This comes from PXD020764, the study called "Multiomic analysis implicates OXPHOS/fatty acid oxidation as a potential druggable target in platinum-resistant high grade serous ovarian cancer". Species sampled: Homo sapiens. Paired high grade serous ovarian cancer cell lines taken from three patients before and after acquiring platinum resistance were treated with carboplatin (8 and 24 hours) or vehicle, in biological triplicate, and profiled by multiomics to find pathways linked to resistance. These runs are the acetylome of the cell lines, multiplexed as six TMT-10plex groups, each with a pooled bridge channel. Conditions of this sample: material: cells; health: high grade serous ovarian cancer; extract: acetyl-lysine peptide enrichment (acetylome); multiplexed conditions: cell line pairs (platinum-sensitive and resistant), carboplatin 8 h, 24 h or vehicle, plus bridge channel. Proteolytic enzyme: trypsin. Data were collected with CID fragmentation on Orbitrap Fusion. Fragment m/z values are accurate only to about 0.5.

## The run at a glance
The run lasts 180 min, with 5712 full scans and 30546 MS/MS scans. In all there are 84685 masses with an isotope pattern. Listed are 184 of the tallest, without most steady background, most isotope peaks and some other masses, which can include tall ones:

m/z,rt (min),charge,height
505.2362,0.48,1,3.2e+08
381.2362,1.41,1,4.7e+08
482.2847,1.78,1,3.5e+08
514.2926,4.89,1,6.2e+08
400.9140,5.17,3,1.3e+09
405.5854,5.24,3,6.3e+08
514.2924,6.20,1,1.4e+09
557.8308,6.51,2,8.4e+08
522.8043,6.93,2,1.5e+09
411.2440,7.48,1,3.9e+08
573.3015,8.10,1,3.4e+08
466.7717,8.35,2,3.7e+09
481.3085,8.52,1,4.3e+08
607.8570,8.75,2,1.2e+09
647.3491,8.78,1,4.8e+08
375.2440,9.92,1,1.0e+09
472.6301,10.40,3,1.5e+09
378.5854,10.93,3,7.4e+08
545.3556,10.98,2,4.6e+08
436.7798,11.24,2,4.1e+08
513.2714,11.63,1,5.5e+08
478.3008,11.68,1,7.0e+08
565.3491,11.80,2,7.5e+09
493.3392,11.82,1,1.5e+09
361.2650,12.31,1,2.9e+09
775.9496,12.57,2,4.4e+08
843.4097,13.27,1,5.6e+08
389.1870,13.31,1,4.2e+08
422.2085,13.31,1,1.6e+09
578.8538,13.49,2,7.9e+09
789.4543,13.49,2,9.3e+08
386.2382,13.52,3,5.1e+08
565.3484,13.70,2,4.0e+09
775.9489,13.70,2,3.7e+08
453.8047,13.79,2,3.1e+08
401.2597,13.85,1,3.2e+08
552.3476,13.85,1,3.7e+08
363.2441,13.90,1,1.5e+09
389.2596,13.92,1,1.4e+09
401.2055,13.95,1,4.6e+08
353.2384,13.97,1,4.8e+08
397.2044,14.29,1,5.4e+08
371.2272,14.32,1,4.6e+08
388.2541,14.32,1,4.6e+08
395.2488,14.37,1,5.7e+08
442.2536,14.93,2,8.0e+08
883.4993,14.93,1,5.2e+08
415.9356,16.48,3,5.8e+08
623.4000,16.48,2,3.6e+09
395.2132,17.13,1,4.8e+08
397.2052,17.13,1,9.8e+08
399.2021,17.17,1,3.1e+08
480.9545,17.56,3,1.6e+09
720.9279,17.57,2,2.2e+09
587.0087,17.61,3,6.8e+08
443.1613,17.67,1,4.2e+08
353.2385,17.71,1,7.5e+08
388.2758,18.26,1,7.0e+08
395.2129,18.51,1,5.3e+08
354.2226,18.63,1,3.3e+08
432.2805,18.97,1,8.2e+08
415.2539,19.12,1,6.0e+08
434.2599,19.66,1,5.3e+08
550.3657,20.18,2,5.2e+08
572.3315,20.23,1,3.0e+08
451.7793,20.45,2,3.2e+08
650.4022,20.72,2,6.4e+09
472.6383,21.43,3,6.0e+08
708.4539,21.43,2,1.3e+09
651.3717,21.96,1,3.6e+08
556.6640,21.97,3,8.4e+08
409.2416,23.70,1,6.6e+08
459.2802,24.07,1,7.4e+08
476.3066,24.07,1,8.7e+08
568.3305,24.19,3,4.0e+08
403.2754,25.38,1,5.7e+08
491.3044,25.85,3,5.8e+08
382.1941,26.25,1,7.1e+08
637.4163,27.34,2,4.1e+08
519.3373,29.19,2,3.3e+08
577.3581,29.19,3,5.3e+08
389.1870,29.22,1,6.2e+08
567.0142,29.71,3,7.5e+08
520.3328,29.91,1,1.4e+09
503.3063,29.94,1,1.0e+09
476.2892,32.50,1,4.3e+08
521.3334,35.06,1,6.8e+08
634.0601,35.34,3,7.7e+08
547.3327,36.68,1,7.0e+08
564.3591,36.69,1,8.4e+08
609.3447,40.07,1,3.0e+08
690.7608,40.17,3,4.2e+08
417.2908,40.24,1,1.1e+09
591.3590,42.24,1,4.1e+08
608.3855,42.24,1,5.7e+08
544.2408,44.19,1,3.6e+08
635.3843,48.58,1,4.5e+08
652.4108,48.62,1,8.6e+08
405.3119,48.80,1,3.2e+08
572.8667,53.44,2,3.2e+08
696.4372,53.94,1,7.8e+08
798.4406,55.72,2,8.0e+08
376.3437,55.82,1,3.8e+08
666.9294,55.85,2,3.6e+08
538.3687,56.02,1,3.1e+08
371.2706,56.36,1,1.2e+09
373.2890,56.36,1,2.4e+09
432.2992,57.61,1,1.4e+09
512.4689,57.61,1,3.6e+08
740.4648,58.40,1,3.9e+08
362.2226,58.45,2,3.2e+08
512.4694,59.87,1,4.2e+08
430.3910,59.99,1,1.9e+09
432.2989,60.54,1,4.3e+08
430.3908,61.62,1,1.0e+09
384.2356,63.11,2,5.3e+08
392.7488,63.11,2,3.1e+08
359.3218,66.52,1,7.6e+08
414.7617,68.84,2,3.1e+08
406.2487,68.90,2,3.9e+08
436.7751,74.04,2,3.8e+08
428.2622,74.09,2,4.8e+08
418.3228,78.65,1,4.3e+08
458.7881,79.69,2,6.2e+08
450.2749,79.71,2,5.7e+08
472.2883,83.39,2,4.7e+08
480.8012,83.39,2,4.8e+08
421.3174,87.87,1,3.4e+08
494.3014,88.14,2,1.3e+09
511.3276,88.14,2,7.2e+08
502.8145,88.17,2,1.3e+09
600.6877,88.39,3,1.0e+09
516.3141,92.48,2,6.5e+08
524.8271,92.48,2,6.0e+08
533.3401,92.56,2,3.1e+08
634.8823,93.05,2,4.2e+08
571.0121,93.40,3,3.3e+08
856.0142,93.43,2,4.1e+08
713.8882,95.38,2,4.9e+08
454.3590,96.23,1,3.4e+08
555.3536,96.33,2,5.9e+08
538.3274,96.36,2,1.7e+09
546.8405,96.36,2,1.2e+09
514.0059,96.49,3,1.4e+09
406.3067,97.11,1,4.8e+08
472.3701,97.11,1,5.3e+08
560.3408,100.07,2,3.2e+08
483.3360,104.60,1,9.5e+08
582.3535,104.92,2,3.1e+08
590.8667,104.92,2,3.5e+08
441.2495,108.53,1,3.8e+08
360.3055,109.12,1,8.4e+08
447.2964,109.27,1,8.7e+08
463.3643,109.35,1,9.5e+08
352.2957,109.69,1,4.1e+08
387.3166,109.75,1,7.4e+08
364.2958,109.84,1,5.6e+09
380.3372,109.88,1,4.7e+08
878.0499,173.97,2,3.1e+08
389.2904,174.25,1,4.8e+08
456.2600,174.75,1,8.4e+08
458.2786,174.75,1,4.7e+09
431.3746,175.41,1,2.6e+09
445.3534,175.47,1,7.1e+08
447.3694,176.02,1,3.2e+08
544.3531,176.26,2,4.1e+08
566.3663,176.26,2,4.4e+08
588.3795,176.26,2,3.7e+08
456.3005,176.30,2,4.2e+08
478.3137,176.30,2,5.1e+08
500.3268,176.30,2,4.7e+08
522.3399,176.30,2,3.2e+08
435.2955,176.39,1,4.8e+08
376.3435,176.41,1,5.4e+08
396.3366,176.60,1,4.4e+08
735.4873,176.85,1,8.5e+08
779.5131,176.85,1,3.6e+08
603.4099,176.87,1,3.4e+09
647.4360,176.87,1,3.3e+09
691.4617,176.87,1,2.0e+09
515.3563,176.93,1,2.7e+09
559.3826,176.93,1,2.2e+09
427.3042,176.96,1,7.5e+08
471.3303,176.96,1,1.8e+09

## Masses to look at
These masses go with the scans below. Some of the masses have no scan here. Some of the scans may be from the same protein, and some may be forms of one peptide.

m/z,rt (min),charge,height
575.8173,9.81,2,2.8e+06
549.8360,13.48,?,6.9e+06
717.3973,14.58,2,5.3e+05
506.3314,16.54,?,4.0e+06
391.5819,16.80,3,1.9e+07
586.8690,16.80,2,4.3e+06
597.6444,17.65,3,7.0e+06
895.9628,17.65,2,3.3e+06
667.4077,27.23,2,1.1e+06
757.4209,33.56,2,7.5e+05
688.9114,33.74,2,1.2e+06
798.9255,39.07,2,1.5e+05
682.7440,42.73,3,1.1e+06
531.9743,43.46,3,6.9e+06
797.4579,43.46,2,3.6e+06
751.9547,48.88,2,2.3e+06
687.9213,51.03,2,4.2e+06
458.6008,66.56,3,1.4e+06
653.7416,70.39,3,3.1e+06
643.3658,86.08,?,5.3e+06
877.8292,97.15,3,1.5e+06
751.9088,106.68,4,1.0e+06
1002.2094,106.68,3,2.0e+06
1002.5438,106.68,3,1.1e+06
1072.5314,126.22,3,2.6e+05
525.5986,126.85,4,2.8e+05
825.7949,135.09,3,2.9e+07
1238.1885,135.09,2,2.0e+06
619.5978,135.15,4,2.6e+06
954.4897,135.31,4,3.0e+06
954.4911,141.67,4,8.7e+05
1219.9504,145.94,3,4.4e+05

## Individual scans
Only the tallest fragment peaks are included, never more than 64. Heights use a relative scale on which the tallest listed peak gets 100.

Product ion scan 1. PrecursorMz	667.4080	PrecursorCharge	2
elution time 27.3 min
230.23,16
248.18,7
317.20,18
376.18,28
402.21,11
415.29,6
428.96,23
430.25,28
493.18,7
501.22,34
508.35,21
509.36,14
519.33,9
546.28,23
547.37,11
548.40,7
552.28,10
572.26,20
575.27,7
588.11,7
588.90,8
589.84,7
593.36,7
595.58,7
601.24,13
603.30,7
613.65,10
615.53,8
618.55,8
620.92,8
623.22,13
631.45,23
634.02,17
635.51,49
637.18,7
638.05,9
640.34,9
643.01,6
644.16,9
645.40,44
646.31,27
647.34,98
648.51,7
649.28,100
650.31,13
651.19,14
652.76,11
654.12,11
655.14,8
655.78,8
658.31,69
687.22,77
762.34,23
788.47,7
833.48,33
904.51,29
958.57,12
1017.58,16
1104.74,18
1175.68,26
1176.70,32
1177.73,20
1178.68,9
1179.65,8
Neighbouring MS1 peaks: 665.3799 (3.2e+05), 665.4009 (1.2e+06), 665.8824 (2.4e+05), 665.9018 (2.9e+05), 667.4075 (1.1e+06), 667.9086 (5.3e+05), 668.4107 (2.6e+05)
Interpreted peaks:
y(3)	647.34
b(5)	687.22
precursor-H2O 2+	658.31
b(3)	501.22
y(5)	833.48
y(6)	904.51
y(1)	376.18
b(2)	430.25
y(2)	546.28
y(4)	762.34
b(4)	572.26
b(1)	317.20
y(7)	1017.58
b(7)	958.57
a(2)	402.21
y(2) isotope	547.37
b(6)	788.47
y(3) isotope	648.51
Sequence: [TMT6plex]-SLAADTK[Acetyl]K[TMT6plex]
ID confidence: 0.99

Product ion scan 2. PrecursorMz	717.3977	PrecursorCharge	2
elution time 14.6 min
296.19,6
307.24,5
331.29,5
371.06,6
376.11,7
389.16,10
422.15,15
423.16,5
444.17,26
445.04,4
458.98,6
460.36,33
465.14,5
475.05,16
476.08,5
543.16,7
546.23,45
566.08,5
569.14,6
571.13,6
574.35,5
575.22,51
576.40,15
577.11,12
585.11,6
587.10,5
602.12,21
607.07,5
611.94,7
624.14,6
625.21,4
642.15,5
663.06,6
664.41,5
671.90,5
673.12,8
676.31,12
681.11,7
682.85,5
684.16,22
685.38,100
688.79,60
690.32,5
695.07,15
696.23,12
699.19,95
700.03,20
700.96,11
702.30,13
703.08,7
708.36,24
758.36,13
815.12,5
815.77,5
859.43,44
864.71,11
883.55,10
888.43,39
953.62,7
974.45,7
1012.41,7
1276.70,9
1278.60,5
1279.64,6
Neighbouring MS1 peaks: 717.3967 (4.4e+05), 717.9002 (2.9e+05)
Interpreted peaks:
b(3)	575.22
y(2)	546.23
y(5)	859.43
b(6)	888.43
b(2)	460.36
precursor-H2O 2+	708.36
b(3) isotope	576.40
y(4)	758.36
b(4)	676.31
y(6)	974.45
y(1)	376.11
b(1)	331.29
Sequence: [TMT6plex]-TEDTPDK[Acetyl]K[TMT6plex]
ID confidence: 0.98

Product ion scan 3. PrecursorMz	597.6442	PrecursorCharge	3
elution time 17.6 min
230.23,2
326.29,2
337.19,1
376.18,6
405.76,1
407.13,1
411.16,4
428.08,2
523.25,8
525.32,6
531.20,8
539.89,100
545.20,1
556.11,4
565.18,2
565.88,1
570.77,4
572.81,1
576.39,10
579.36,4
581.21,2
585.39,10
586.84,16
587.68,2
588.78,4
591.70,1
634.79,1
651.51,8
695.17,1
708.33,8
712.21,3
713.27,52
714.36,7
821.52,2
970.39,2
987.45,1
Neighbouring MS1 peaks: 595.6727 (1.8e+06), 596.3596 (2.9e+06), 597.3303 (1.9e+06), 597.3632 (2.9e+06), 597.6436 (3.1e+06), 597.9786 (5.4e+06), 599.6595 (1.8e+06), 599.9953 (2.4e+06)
Interpreted peaks:
y(6) 2+	539.89
b(5)	713.27
y(6)-NH3 2+ or y(6)-H2O 2+	531.20
y(3)	651.51
y(2)	523.25
b(5) isotope	714.36
y(1)	376.18
b(8) 2+	570.77
y(4) 2+	411.16
b(7)	970.39
b(3)	545.20
Sequence: [TMT6plex]-EEGPAPC[Carbamidomethyl]K[Acetyl]QM[Oxidation]K[TMT6plex]
ID confidence: 0.99

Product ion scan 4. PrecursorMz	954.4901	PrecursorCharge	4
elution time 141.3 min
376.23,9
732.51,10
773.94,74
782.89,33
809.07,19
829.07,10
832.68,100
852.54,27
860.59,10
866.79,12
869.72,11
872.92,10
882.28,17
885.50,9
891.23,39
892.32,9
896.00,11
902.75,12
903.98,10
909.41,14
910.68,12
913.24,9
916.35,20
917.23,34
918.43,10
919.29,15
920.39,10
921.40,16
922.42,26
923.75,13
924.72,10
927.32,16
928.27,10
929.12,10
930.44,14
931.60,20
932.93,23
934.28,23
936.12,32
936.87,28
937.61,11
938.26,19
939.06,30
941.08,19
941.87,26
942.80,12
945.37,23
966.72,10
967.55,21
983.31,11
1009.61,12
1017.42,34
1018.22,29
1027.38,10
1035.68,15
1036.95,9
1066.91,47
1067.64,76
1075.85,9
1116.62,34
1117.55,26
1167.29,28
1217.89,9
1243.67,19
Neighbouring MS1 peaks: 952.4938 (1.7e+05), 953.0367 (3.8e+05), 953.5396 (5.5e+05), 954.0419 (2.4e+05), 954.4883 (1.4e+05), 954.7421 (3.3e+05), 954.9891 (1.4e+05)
Interpreted peaks:
y(20) 2+	1066.91
b(13) 2+	891.23
y(21) 2+	1116.62
y(19) 2+	1017.42
y(22) 2+	1167.29
y(16) 2+	852.54
b(5)	922.42
y(17) 2+	916.35
y(15) 2+	809.07
y(11)-NH3	1243.67
b(6)	1035.68
y(23) 2+	1217.89
Sequence: [TMT6plex]-YWSQQIEESTTVVTTQSAEVGAAETTLTELRR at M+1
ID confidence: 0.90

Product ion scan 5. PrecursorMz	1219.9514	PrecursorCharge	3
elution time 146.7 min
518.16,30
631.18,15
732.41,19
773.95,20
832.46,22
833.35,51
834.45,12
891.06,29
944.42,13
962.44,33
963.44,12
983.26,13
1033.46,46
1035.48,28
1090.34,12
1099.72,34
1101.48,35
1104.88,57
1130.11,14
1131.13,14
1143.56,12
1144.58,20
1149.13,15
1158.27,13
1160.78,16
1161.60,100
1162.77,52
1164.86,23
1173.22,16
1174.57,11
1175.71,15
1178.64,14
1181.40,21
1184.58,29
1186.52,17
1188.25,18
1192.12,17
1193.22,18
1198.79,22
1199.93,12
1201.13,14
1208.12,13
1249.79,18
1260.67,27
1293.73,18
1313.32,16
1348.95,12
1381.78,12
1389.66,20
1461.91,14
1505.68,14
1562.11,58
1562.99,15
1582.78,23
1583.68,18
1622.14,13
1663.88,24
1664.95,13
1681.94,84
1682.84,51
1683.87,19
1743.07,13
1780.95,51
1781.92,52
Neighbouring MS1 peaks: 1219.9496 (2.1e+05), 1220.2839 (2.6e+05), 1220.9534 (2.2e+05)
Interpreted peaks:
y(11)	1161.60
b(12)	1681.94
b(27)-H2O 2+	1562.11
y(10)	1104.88
y(11) isotope	1162.77
b(13) isotope	1781.92
b(13)	1780.95
y(7)	833.35
b(12) isotope	1682.84
y(9)	1033.46
b(17) 2+	1099.72
y(8)	962.44
y(4)	518.16
b(6)	1035.48
y(12)	1260.67
b(12)-H2O	1663.88
b(11)	1582.78
y(11)-NH3	1144.58
y(13)	1389.66
y(6)	732.41
b(11) isotope	1583.68
b(8)	1293.73
b(22) 2+	1313.32
y(5) or y(12) 2+	631.18
b(12)-H2O isotope	1664.95
b(15)-H2O 2+	983.26
y(8)-H2O	944.42
y(8) isotope	963.44
b(23) 2+	1348.95
y(11)-H2O	1143.56
y(7) isotope	834.45
Sequence: [TMT6plex]-YWSQQIEESTTVVTTQSAEVGAAETTLTELR
ID confidence: 0.99

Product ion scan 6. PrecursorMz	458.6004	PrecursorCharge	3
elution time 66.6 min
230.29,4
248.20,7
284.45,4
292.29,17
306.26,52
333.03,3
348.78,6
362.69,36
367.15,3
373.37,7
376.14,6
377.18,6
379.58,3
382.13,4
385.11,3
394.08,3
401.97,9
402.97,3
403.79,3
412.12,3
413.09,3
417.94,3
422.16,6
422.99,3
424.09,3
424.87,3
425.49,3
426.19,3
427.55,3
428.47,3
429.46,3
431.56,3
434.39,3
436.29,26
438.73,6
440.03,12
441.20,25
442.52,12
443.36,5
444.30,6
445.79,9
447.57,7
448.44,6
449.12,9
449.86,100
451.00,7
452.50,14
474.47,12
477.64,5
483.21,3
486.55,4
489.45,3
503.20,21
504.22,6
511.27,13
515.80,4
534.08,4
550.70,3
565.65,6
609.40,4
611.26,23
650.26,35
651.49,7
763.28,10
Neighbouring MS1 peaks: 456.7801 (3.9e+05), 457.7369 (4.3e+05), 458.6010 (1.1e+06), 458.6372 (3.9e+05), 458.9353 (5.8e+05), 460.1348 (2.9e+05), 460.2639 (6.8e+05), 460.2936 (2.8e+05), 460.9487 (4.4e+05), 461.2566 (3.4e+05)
Interpreted peaks:
b(3) 2+	306.26
b(4) 2+	362.69
y(5)	650.26
b(5) 2+	436.29
b(3)	611.26
y(4)	503.20
precursor-H2O 3+	452.50
y(6)	763.28
y(4) isotope	504.22
y(6) 2+	382.13
Sequence: [TMT6plex]-FPHLFTGK[Acetyl]R
ID confidence: 0.95

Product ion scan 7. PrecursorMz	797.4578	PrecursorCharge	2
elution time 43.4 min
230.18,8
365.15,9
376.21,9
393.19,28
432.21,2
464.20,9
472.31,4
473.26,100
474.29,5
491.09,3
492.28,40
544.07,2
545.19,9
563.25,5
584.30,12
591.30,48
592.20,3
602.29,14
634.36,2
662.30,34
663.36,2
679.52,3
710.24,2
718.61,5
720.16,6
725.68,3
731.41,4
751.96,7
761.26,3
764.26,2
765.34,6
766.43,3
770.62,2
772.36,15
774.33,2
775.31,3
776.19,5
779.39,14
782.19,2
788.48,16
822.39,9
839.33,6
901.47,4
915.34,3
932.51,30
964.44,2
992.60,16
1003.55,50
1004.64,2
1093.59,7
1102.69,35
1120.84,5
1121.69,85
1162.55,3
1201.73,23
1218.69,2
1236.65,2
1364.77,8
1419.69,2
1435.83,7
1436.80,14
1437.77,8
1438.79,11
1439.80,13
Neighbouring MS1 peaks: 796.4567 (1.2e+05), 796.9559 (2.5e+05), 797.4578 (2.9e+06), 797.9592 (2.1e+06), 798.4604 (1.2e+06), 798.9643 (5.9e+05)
Interpreted peaks:
y(2)	473.26
b(7)	1121.69
y(6)	1003.55
b(3)	591.30
b(2)	492.28
y(7)	1102.69
b(4)	662.30
y(5)	932.51
b(1)	393.19
y(8)	1201.73
b(6)	992.60
precursor-H2O 2+	788.48
y(4)	772.36
y(3)	602.29
y(3)-H2O	584.30
b(5)	822.39
y(1)	376.21
a(1)	365.15
a(2)	464.20
a(7)	1093.59
a(3)	563.25
b(3) isotope	592.20
y(6) isotope	1004.64
b(8)	1218.69
b(4) isotope	663.36
Sequence: [TMT6plex]-YVVAC[Carbamidomethyl]K[Acetyl]EPK[TMT6plex]
ID confidence: 0.99

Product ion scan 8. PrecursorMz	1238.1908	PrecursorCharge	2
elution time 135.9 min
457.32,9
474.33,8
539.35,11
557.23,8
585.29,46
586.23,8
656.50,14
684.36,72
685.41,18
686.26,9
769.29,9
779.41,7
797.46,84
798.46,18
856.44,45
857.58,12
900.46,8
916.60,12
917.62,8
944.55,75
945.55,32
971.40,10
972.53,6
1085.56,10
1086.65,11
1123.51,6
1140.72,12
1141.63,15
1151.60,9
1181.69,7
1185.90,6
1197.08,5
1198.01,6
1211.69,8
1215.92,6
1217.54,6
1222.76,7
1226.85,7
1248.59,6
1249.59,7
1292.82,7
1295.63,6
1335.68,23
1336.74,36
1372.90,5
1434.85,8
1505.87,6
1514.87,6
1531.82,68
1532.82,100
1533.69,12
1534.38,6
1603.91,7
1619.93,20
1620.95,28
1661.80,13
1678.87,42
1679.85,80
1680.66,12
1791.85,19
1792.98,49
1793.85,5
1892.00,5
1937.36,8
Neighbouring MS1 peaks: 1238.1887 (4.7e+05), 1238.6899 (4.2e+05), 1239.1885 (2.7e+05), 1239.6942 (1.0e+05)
Interpreted peaks:
b(5)	797.46
b(6)	944.55
b(4)	684.36
y(10)	1531.82
b(3)	585.29
y(4)	856.44
y(11)	1678.87
b(6) isotope	945.55
y(8)	1335.68
b(12)	1619.93
y(12)	1791.85
b(5) isotope	798.46
b(4) isotope	685.41
a(4)	656.50
y(11)-NH3	1661.80
y(4) isotope	857.58
a(6)	916.60
b(8)	1140.72
y(2)	539.35
y(5)	971.40
y(6)	1085.56
b(2)	457.32
b(3) isotope	586.23
y(9)	1434.85
a(3)	557.23
b(5)-H2O	779.41
b(8)-NH3	1123.51
y(10)-NH3	1514.87
y(7)	1248.59
y(5) isotope	972.53
b(10)-H2O	1372.90
Sequence: [TMT6plex]-LNQVIFPVSYNDK[Acetyl]FYK[TMT6plex]
ID confidence: 0.99

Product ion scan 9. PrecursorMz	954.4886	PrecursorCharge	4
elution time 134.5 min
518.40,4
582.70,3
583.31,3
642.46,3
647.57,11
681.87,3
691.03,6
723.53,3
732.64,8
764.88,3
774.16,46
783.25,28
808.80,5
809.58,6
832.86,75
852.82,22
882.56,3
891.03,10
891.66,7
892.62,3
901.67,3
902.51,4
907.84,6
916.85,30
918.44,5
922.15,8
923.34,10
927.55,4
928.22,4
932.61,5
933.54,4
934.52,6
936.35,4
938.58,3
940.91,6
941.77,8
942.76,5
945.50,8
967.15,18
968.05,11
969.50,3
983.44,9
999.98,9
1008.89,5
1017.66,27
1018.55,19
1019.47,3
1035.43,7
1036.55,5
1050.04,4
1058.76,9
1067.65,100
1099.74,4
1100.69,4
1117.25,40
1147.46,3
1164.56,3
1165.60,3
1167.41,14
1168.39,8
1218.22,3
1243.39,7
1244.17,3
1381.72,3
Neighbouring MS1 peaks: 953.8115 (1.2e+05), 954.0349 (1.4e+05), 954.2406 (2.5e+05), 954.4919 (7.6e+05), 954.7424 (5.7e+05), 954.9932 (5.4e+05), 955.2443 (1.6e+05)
Interpreted peaks:
y(17) 2+	916.85
y(19) 2+	1017.66
y(16) 2+	852.82
y(18) 2+	967.15
y(22) 2+	1167.41
b(8) 2+	647.57
b(13) 2+	891.03
b(6)	1035.43
b(6) isotope	1036.55
y(9)-H2O	1100.69
b(17) 2+	1099.74
b(7)	1164.56
Sequence: [TMT6plex]-YWSQQIEESTTVVTTQSAEVGAAETTLTELRR at M+1
ID confidence: 0.30
Other possibilities: [TMT6plex]-YWSQQIEESTTVVTTQ[Deamidated]SAEVGAAETTLTELRR 0.20
The extra dalton could be deamidation or an isotope peak.

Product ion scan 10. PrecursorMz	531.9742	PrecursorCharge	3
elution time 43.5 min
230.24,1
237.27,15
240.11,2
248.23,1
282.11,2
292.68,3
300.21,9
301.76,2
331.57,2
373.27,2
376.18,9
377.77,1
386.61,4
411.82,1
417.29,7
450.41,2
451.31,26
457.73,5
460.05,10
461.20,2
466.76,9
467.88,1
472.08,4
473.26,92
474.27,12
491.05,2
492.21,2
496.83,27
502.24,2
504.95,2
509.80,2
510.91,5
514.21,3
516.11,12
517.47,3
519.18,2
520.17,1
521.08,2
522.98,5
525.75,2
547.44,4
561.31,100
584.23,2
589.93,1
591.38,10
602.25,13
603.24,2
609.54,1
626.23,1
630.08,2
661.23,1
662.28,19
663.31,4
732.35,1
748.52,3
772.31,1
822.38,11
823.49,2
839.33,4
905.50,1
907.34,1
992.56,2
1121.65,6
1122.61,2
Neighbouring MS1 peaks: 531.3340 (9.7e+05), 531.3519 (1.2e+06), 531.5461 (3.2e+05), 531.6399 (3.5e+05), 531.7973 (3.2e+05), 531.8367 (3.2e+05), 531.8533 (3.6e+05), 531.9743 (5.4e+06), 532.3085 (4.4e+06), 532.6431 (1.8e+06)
The same neutral mass as scan 7, at another charge and at about the same time. The peaks in common include scan 7's b(3), b(4), b(5), b(6), b(7), y(1), y(2) and y(3).
Interpreted peaks:
b(7) 2+	561.31
y(2)	473.26
b(6) 2+	496.83
b(4)	662.28
y(2) 2+	237.27
y(3)	602.25
b(5)	822.38
b(3)	591.38
y(5) 2+	466.76
y(1)	376.18
b(7)	1121.65
y(5)-H2O 2+	457.73
b(4) isotope	663.31
y(4) 2+	386.61
b(4) 2+	331.57
y(3) isotope	603.24
y(6) 2+	502.24
b(5) isotope	823.49
b(6)	992.56
b(7) isotope	1122.61
Sequence: [TMT6plex]-YVVAC[Carbamidomethyl]K[Acetyl]EPK[TMT6plex]
ID confidence: 0.99

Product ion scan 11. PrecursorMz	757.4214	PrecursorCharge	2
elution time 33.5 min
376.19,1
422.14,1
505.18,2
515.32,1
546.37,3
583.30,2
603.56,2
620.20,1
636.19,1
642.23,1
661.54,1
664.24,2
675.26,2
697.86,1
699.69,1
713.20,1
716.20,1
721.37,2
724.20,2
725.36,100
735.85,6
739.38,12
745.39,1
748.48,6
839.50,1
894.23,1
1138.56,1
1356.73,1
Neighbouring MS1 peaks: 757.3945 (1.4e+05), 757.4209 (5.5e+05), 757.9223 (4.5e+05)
Interpreted peaks:
precursor-H2O 2+	748.48
y(3)	546.37
Sequence: [TMT6plex]-M[Oxidation]YK[Acetyl]EEGLK[TMT6plex]
ID confidence: 0.90

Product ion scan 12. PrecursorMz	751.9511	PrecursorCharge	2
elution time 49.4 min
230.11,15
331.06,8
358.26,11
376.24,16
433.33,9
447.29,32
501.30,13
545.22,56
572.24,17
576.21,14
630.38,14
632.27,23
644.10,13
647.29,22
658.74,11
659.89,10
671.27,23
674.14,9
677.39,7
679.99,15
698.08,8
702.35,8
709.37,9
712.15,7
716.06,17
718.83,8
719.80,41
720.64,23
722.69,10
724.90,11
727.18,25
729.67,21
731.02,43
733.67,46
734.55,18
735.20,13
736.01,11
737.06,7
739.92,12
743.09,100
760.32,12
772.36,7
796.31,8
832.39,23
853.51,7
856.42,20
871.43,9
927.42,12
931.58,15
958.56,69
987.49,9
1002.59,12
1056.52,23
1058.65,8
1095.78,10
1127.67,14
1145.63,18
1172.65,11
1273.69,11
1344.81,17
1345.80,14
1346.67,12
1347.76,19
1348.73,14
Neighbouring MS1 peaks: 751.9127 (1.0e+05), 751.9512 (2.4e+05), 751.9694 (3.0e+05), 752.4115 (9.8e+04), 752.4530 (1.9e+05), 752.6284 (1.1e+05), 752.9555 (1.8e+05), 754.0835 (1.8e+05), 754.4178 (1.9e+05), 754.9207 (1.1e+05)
Interpreted peaks:
precursor-H2O 2+	743.09
y(2)	447.29
b(8)	1056.52
y(4)	647.29
b(6)	856.42
y(9)	1145.63
y(1)	376.24
y(3)	576.21
b(4)	630.38
b(9) or y(9)-H2O	1127.67
b(7)	927.42
y(5)	760.32
b(1)	358.26
y(7)	987.49
y(8)	1058.65
Sequence: [TMT6plex]-QSANLLAEAK[TMT6plex]
ID confidence: 0.99

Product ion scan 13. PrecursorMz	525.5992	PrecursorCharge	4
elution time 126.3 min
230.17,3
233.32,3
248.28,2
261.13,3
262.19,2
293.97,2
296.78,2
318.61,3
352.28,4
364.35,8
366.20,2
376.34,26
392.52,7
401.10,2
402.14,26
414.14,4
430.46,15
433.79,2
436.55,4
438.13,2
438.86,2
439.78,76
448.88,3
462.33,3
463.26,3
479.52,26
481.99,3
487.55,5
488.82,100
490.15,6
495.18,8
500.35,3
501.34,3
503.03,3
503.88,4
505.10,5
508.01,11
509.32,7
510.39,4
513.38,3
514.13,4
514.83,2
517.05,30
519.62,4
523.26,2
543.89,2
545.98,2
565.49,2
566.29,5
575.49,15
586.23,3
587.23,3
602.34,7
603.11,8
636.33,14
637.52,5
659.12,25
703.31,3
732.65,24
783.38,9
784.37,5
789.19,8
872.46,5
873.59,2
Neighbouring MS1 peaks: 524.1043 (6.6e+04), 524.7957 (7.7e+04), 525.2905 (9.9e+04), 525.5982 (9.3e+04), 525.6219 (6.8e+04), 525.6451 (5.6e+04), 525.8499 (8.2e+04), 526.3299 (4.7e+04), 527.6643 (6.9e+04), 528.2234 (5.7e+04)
Interpreted peaks:
b(9) 3+	488.82
b(8) 3+	439.78
y(8) 3+ or b(7) 3+	402.14
y(1)	376.34
b(8) 2+	659.12
b(9) 2+	732.65
b(11) 3+	575.49
y(3)	636.33
y(4)	783.38
b(6) 3+	364.35
y(4) isotope	784.37
y(3) isotope	637.52
y(2)	523.26
Sequence: [TMT6plex]-LK[TMT6plex]PVHGLIFLFK[TMT6plex]
ID confidence: 0.99

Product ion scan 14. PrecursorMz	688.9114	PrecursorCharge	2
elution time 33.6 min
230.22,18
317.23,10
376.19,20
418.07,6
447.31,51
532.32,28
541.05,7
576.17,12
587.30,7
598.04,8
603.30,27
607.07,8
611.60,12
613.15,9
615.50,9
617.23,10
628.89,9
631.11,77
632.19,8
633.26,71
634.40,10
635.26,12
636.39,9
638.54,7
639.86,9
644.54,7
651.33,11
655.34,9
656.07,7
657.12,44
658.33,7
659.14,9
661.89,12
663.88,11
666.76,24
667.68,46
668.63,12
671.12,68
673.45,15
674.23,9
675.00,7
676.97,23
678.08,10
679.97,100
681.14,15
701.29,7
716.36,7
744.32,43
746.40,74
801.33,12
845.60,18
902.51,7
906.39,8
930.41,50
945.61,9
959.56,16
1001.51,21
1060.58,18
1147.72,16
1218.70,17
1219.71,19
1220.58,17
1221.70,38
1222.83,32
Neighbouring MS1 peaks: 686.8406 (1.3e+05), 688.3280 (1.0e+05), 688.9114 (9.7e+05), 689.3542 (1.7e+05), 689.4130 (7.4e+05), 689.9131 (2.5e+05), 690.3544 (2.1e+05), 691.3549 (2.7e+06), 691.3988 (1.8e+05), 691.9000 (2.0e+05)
Interpreted peaks:
precursor-H2O 2+	679.97
b(4)	631.11
y(5)	746.40
y(4)	633.26
y(2)	447.31
b(7)	930.41
b(5)	744.32
b(3)	532.32
b(8)	1001.51
y(1)	376.19
y(8)	1060.58
y(6)	845.60
y(7)	959.56
b(6)	801.33
y(3)	576.17
b(1)	317.23
y(4) isotope	634.40
b(4)-H2O	613.15
b(4) isotope	632.19
a(7)	902.51
a(5)	716.36
b(2)	418.07
Sequence: [TMT6plex]-STNVLGEAK[TMT6plex]
ID confidence: 0.99

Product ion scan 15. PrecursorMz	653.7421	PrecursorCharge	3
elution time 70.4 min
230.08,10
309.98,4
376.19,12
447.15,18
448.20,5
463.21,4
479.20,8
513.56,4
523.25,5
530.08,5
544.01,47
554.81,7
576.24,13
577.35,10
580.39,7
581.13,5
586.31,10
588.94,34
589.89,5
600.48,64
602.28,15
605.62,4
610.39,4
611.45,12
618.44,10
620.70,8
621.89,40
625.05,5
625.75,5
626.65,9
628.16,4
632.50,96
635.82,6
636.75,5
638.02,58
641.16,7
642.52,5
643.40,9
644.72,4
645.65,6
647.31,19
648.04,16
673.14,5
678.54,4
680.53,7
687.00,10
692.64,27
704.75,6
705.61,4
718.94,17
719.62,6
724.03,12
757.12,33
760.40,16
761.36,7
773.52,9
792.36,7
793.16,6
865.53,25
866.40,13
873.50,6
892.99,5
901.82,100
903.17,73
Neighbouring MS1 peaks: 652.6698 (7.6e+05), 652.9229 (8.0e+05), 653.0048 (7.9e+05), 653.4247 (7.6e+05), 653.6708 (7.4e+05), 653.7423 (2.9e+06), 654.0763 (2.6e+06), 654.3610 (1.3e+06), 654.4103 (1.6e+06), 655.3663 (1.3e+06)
Interpreted peaks:
b(7) 2+	600.48
b(6) 2+	544.01
b(10) 2+	757.12
b(9) 2+	692.64
y(4)	647.31
y(2)	447.15
y(5)	760.40
y(3)	576.24
y(9) 2+	724.03
y(1)	376.19
y(10) 2+	773.52
b(5) 2+	479.20
b(11) 2+	792.36
y(8) 2+	680.53
y(5) isotope	761.36
y(6)	873.50
y(2) isotope	448.20
Sequence: [TMT6plex]-PSVSK[TMT6plex]EILAEAK[TMT6plex]
ID confidence: 0.99

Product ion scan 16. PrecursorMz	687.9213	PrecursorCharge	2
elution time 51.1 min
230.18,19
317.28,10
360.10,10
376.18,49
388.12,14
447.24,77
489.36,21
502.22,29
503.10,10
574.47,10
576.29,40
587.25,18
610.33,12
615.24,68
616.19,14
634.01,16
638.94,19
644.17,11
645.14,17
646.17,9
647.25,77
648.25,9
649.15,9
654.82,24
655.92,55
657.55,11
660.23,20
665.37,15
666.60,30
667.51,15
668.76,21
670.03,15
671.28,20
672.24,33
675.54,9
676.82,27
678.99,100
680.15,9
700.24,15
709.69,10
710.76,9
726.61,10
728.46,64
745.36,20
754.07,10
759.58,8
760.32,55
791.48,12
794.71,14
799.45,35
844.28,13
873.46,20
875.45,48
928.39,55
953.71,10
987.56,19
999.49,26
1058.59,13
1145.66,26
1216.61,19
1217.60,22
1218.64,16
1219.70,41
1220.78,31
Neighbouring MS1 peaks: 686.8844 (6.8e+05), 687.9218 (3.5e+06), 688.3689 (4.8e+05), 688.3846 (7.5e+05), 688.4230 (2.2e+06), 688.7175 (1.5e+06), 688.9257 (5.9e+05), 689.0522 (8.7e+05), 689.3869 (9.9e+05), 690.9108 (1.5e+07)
Compared with scan 12, this peptide measures about 128.06 Da lighter. Shared peaks include that scan's y(1), y(2), y(3), y(4), y(5), y(7) and y(8). Moved by the same mass: that scan's b(4) to 502.22 (b(3) here), b(6) to 728.46 (b(5) here), b(7) to 799.45 (b(6) here), b(8) to 928.39 (b(7) here).
Interpreted peaks:
precursor-H2O 2+	678.99
y(4)	647.25
y(2)	447.24
b(4)	615.24
b(5)	728.46
y(5)	760.32
b(7)	928.39
y(1)	376.18
y(3)	576.29
b(6)	799.45
b(3)	502.22
b(8)	999.49
y(6)	873.46
y(7)	987.56
b(4) isotope	616.19
b(2)	388.12
y(8)	1058.59
b(3) isotope	503.10
b(1)	317.28
a(2)	360.10
y(4) isotope	648.25
Sequence: [TMT6plex]-SANLLAEAK[TMT6plex]
ID confidence: 0.99

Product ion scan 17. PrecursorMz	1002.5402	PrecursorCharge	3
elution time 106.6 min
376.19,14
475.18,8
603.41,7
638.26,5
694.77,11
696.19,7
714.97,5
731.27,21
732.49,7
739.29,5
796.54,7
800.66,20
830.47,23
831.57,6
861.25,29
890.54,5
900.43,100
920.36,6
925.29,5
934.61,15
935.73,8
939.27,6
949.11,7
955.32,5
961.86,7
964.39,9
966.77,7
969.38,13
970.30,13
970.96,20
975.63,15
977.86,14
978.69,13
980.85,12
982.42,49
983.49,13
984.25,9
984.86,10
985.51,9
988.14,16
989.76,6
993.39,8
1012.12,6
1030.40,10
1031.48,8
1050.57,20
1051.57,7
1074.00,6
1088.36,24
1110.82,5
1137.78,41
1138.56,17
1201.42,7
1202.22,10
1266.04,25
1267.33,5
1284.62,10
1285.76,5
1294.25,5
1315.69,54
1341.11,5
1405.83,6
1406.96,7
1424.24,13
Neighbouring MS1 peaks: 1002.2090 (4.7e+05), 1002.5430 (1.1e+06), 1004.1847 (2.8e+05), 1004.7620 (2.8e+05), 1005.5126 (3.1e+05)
Interpreted peaks:
b(22) 2+	1315.69
y(8) or b(19) 2+	1137.78
b(14) 2+	861.25
b(21) 2+	1266.04
y(5)	830.47
y(4)	731.27
y(7)	1050.57
y(6)-H2O	975.63
y(1)	376.19
b(16)-H2O 2+	969.38
y(9)	1284.62
b(20) 2+	1202.22
y(2)	475.18
y(3)	603.41
y(7) isotope	1051.57
y(16) 2+	1012.12
y(5) isotope	831.57
y(9) isotope	1285.76
Sequence: [TMT6plex]-THTQ[Deamidated]DAVPLTLGQEFSGYVQQVK[TMT6plex]
ID confidence: 0.25
Other possibilities: [TMT6plex]-THTQDAVPLTLGQ[Deamidated]EFSGYVQQVK[TMT6plex] 0.20; [TMT6plex]-THTQDAVPLTLGQEFSGYVQQVK[TMT6plex] at M+1 0.10; [TMT6plex]-THTQDAVPLTLGQEFSGYVQ[Deamidated]QVK[TMT6plex] 0.10

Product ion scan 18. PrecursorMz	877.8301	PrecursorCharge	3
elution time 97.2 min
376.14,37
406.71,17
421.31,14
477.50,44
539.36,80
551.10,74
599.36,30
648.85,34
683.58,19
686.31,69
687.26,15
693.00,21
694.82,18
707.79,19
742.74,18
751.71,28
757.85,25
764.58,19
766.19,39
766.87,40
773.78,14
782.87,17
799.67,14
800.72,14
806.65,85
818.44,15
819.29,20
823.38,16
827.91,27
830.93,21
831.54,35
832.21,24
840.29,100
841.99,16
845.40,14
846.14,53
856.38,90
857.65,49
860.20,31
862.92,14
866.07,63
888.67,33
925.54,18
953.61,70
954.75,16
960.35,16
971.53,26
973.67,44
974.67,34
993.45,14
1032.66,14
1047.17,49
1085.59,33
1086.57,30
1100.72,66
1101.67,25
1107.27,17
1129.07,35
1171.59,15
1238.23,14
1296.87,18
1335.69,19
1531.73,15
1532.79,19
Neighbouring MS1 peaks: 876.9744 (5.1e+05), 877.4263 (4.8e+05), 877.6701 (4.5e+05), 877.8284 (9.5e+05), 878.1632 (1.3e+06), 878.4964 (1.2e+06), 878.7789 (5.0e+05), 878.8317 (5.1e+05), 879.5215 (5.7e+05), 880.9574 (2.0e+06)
Against scan 8, the neutral mass is about 156.10 Da heavier. The peaks in common include scan 8's y(2), y(4), y(5), y(6), y(8) and y(10). Moved by the same mass: that scan's b(5) to 953.61 (b(6) here), b(6) to 1100.72 (b(7) here), b(8) to 1296.87 (b(9) here).
Interpreted peaks:
y(11) 2+ or b(5)	840.29
y(4)	856.38
y(2)	539.36
b(7) 2+	551.10
b(6)	953.61
y(3)	686.31
b(7)	1100.72
b(15) 2+	1047.17
b(6) 2+	477.50
b(14) 2+	973.67
y(10) 2+	766.87
y(1)	376.14
b(16) 2+	1129.07
b(9) 2+	648.85
b(13) 2+	888.67
y(6)	1085.59
b(8) 2+	599.36
y(5)	971.53
b(7) isotope	1101.67
b(12) 2+ or y(11)-H2O 2+	830.93
y(8)	1335.69
b(10)-H2O 2+	683.58
a(6)	925.54
b(9)	1296.87
b(5)-NH3	823.38
b(6) isotope	954.75
y(3) isotope	687.26
y(10)	1531.73
b(11) 2+	773.78
Sequence: [TMT6plex]-RLNQVIFPVSYNDK[Acetyl]FYK[TMT6plex]
ID confidence: 0.99

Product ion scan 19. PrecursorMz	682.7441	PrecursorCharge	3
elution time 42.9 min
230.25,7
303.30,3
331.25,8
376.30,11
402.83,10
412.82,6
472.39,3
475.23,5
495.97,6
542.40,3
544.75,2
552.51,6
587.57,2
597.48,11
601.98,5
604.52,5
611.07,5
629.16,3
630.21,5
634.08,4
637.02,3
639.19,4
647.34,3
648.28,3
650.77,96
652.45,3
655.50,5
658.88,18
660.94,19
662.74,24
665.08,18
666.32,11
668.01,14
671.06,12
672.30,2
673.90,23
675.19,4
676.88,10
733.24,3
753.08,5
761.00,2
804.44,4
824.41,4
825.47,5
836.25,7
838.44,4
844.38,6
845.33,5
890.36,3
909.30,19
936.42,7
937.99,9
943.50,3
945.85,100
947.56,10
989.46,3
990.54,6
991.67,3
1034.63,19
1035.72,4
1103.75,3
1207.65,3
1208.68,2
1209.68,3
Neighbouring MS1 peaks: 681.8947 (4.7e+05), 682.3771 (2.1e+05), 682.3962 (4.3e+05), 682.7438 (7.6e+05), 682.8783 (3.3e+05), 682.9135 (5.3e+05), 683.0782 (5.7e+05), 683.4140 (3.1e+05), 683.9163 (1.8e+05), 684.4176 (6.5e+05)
Interpreted peaks:
y(8) 2+	658.88
y(1)	376.30
y(3) 2+	402.83
precursor-H2O 3+	676.88
b(6)	844.38
y(6) 2+	552.51
y(5)	990.54
y(7) 2+	601.98
y(10) 2+	753.08
y(3)	804.44
y(5) isotope	991.67
b(7)	943.50
y(6)	1103.75
b(7) 2+	472.39
b(3)	542.40
Sequence: [TMT6plex]-PSQSTNVLGEAK[TMT6plex]K[TMT6plex]
ID confidence: 0.99

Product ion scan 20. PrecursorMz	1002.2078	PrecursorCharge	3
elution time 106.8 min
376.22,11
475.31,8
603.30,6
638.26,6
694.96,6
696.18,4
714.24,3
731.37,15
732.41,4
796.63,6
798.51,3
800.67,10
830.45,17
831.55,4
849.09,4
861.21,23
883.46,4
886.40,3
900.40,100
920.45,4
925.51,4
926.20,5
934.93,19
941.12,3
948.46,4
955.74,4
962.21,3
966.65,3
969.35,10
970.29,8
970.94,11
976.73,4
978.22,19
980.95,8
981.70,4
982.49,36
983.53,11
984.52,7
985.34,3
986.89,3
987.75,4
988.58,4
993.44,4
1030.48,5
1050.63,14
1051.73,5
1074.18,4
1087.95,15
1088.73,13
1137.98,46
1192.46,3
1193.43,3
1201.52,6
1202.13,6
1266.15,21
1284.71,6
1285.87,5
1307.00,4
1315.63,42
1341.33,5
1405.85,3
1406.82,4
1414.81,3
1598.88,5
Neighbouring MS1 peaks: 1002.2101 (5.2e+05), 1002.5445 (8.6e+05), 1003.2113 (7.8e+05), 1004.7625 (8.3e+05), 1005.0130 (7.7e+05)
Interpreted peaks:
b(19) 2+	1137.98
b(22) 2+	1315.63
b(7)	982.49
b(14) 2+	861.21
b(16) 2+	978.22
b(15) 2+	934.93
y(5)	830.45
y(4)	731.37
b(18) 2+	1087.95
y(7)	1050.63
b(7) isotope	983.53
y(1)	376.22
b(16)-H2O 2+ or b(16)-NH3 2+	969.35
y(2)	475.31
b(11)-H2O 2+	694.96
y(3)	603.30
b(13) 2+	796.63
y(9)	1284.71
b(20) 2+	1201.52
y(12)	1598.88
y(9) isotope	1285.87
y(7) isotope	1051.73
y(5) isotope	831.55
y(6)	993.44
b(6)	883.46
b(15)-H2O 2+	925.51
b(11)	1406.82
Sequence: [TMT6plex]-THTQDAVPLTLGQEFSGYVQQVK[TMT6plex]
ID confidence: 0.99

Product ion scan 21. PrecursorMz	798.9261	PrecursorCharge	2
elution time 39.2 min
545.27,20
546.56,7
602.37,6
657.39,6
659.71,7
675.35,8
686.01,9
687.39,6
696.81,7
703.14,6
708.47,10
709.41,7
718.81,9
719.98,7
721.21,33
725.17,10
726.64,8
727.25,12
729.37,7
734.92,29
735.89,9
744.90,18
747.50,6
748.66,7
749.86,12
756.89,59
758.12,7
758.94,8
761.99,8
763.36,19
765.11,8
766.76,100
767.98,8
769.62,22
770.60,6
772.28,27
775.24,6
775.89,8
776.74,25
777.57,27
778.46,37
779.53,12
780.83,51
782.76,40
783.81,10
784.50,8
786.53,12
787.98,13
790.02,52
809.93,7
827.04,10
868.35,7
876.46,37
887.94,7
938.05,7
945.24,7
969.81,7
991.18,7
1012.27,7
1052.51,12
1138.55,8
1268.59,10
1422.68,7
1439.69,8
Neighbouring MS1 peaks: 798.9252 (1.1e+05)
Interpreted peaks:
precursor-H2O 2+	790.02
y(7)	876.46
b(4)	721.21
y(4)	545.27
b(7)	1052.51
y(10)	1268.59
b(10)	1422.68
y(5)-NH3	657.39
Sequence: [TMT6plex]-VNYDTTESK[Acetyl]LR
ID confidence: 0.99

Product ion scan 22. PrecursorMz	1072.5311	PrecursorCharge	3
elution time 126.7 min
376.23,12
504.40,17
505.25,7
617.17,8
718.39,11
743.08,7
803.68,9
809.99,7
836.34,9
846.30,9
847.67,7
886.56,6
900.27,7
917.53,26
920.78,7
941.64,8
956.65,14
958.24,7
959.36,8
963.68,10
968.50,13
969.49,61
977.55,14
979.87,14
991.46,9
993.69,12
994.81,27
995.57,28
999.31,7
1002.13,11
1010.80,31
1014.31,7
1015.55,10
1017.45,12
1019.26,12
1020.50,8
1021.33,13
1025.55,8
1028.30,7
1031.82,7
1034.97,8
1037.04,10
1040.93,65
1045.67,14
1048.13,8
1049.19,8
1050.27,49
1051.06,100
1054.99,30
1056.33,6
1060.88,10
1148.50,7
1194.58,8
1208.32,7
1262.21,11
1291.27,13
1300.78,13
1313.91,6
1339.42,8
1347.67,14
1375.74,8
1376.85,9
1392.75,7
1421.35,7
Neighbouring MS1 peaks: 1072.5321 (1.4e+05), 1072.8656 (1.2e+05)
Interpreted peaks:
b(17) 2+	1010.80
y(2)	504.40
y(1)	376.23
y(6)	993.69
y(4)	718.39
b(17)-H2O 2+	1002.13
y(5)	846.30
y(8)	1194.58
b(10)	1375.74
b(8)	1148.50
b(13) 2+	809.99
y(2) isotope	505.25
y(15) 2+	920.78
b(6)	886.56
Sequence: [TMT6plex]-LLEDGEDFNLGDALDSSNSM[Oxidation]QTIQK[TMT6plex] at M+1
ID confidence: 0.80

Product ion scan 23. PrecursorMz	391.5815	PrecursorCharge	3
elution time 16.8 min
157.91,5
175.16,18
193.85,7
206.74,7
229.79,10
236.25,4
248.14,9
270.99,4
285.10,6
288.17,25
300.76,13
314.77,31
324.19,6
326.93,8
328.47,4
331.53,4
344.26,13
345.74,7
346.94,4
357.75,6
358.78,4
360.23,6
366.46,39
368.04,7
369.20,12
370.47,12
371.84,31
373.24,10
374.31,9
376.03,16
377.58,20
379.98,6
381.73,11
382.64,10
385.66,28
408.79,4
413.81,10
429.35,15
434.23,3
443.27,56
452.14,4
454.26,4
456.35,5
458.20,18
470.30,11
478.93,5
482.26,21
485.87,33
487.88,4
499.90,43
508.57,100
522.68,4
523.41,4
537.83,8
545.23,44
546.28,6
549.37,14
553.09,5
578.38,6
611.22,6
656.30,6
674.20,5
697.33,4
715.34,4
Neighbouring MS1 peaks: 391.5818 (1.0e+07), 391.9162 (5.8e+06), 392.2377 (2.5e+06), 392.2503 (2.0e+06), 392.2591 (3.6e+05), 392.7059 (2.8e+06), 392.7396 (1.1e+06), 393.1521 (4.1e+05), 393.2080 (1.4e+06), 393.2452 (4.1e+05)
Interpreted peaks:
b(5) 2+	443.27
y(4)	545.23
b(6) 2+	499.90
b(3) 2+	314.77
y(2)	288.17
b(2)-NH3	482.26
y(1)	175.16
y(3)	458.20
y(3) 2+	229.79
y(4) isotope	546.28
y(5)	674.20
b(4)	715.34
Sequence: [TMT6plex]-RLESK[Acetyl]IR
ID confidence: 0.98

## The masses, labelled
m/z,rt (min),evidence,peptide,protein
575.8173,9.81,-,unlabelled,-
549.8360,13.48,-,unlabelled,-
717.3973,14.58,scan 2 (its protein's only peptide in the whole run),[TMT6plex]-TEDTPDK[Acetyl]K[TMT6plex],NUP50 (rests on one peptide)
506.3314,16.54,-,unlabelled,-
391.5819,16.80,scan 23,[TMT6plex]-RLESK[Acetyl]IR,KRT18 (or a close relative)
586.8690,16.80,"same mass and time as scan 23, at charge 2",[TMT6plex]-RLESK[Acetyl]IR,KRT18 (or a close relative)
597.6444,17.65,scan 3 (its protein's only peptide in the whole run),[TMT6plex]-EEGPAPC[Carbamidomethyl]K[Acetyl]QM[Oxidation]K[TMT6plex],RIOX2 (rests on one peptide)
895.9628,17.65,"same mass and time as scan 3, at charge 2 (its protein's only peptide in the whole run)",[TMT6plex]-EEGPAPC[Carbamidomethyl]K[Acetyl]QM[Oxidation]K[TMT6plex],RIOX2 (rests on one peptide)
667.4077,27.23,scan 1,[TMT6plex]-SLAADTK[Acetyl]K[TMT6plex],MAGED2
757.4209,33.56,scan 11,[TMT6plex]-M[Oxidation]YK[Acetyl]EEGLK[TMT6plex],SLC25A3
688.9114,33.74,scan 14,[TMT6plex]-STNVLGEAK[TMT6plex],"spa of Staphylococcus aureus, a contaminant"
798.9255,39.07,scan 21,[TMT6plex]-VNYDTTESK[Acetyl]LR,SNRNP70
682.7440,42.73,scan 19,[TMT6plex]-PSQSTNVLGEAK[TMT6plex]K[TMT6plex],"spa of Staphylococcus aureus, a contaminant"
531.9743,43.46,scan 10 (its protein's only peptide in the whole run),[TMT6plex]-YVVAC[Carbamidomethyl]K[Acetyl]EPK[TMT6plex],SGF29 (rests on one peptide)
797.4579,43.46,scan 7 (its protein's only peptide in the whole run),[TMT6plex]-YVVAC[Carbamidomethyl]K[Acetyl]EPK[TMT6plex],SGF29 (rests on one peptide)
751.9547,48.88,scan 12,[TMT6plex]-QSANLLAEAK[TMT6plex],"spa of Staphylococcus aureus, a contaminant"
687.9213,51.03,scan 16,[TMT6plex]-SANLLAEAK[TMT6plex],"spa of Staphylococcus aureus, a contaminant"
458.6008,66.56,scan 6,[TMT6plex]-FPHLFTGK[Acetyl]R,VPS4B (or a close relative)
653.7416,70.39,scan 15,[TMT6plex]-PSVSK[TMT6plex]EILAEAK[TMT6plex],"spa of Staphylococcus aureus, a contaminant"
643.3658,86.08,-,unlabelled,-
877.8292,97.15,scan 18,[TMT6plex]-RLNQVIFPVSYNDK[Acetyl]FYK[TMT6plex],NAA50
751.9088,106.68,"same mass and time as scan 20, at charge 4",[TMT6plex]-THTQDAVPLTLGQEFSGYVQQVK[TMT6plex],FH
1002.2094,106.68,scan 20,[TMT6plex]-THTQDAVPLTLGQEFSGYVQQVK[TMT6plex],FH
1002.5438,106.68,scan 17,[TMT6plex]-THTQ[Deamidated]DAVPLTLGQEFSGYVQQVK[TMT6plex] (only a guess),"FH, if the peptide is right"
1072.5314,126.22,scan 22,[TMT6plex]-LLEDGEDFNLGDALDSSNSM[Oxidation]QTIQK[TMT6plex] at M+1 (uncertain),"KRT18 (or a close relative), if the peptide is right"
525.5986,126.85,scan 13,[TMT6plex]-LK[TMT6plex]PVHGLIFLFK[TMT6plex],UCHL5
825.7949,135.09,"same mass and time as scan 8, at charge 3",[TMT6plex]-LNQVIFPVSYNDK[Acetyl]FYK[TMT6plex],NAA50
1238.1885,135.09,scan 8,[TMT6plex]-LNQVIFPVSYNDK[Acetyl]FYK[TMT6plex],NAA50
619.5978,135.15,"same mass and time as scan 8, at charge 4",[TMT6plex]-LNQVIFPVSYNDK[Acetyl]FYK[TMT6plex],NAA50
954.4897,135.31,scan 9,[TMT6plex]-YWSQQIEESTTVVTTQSAEVGAAETTLTELRR at M+1 (only a guess),"KRT18 (or a close relative), if the peptide is right"
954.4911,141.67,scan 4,[TMT6plex]-YWSQQIEESTTVVTTQSAEVGAAETTLTELRR at M+1,KRT18 (or a close relative)
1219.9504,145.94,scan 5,[TMT6plex]-YWSQQIEESTTVVTTQSAEVGAAETTLTELR,KRT18 (or a close relative)

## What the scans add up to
- Scans 4, 5 and 23: 3 peptides of Keratin, type I cytoskeletal 18 (KRT18, P05783). These scans cover residues 107-113 and 270-301 of its 430 residues. Scans 9 and 22 may belong here too.
- Scans 8 and 18: 2 peptides of N-alpha-acetyltransferase 50 (NAA50, Q9GZZ1). These scans cover residues 21-37 of its 169 residues.
- Scans 12, 14, 15, 16 and 19: 5 peptides of Immunoglobulin G-binding protein A (spa, P38507, Staphylococcus aureus), a common contaminant. These scans cover residues 133-145, 193-202 and 307-318 of its 508 residues.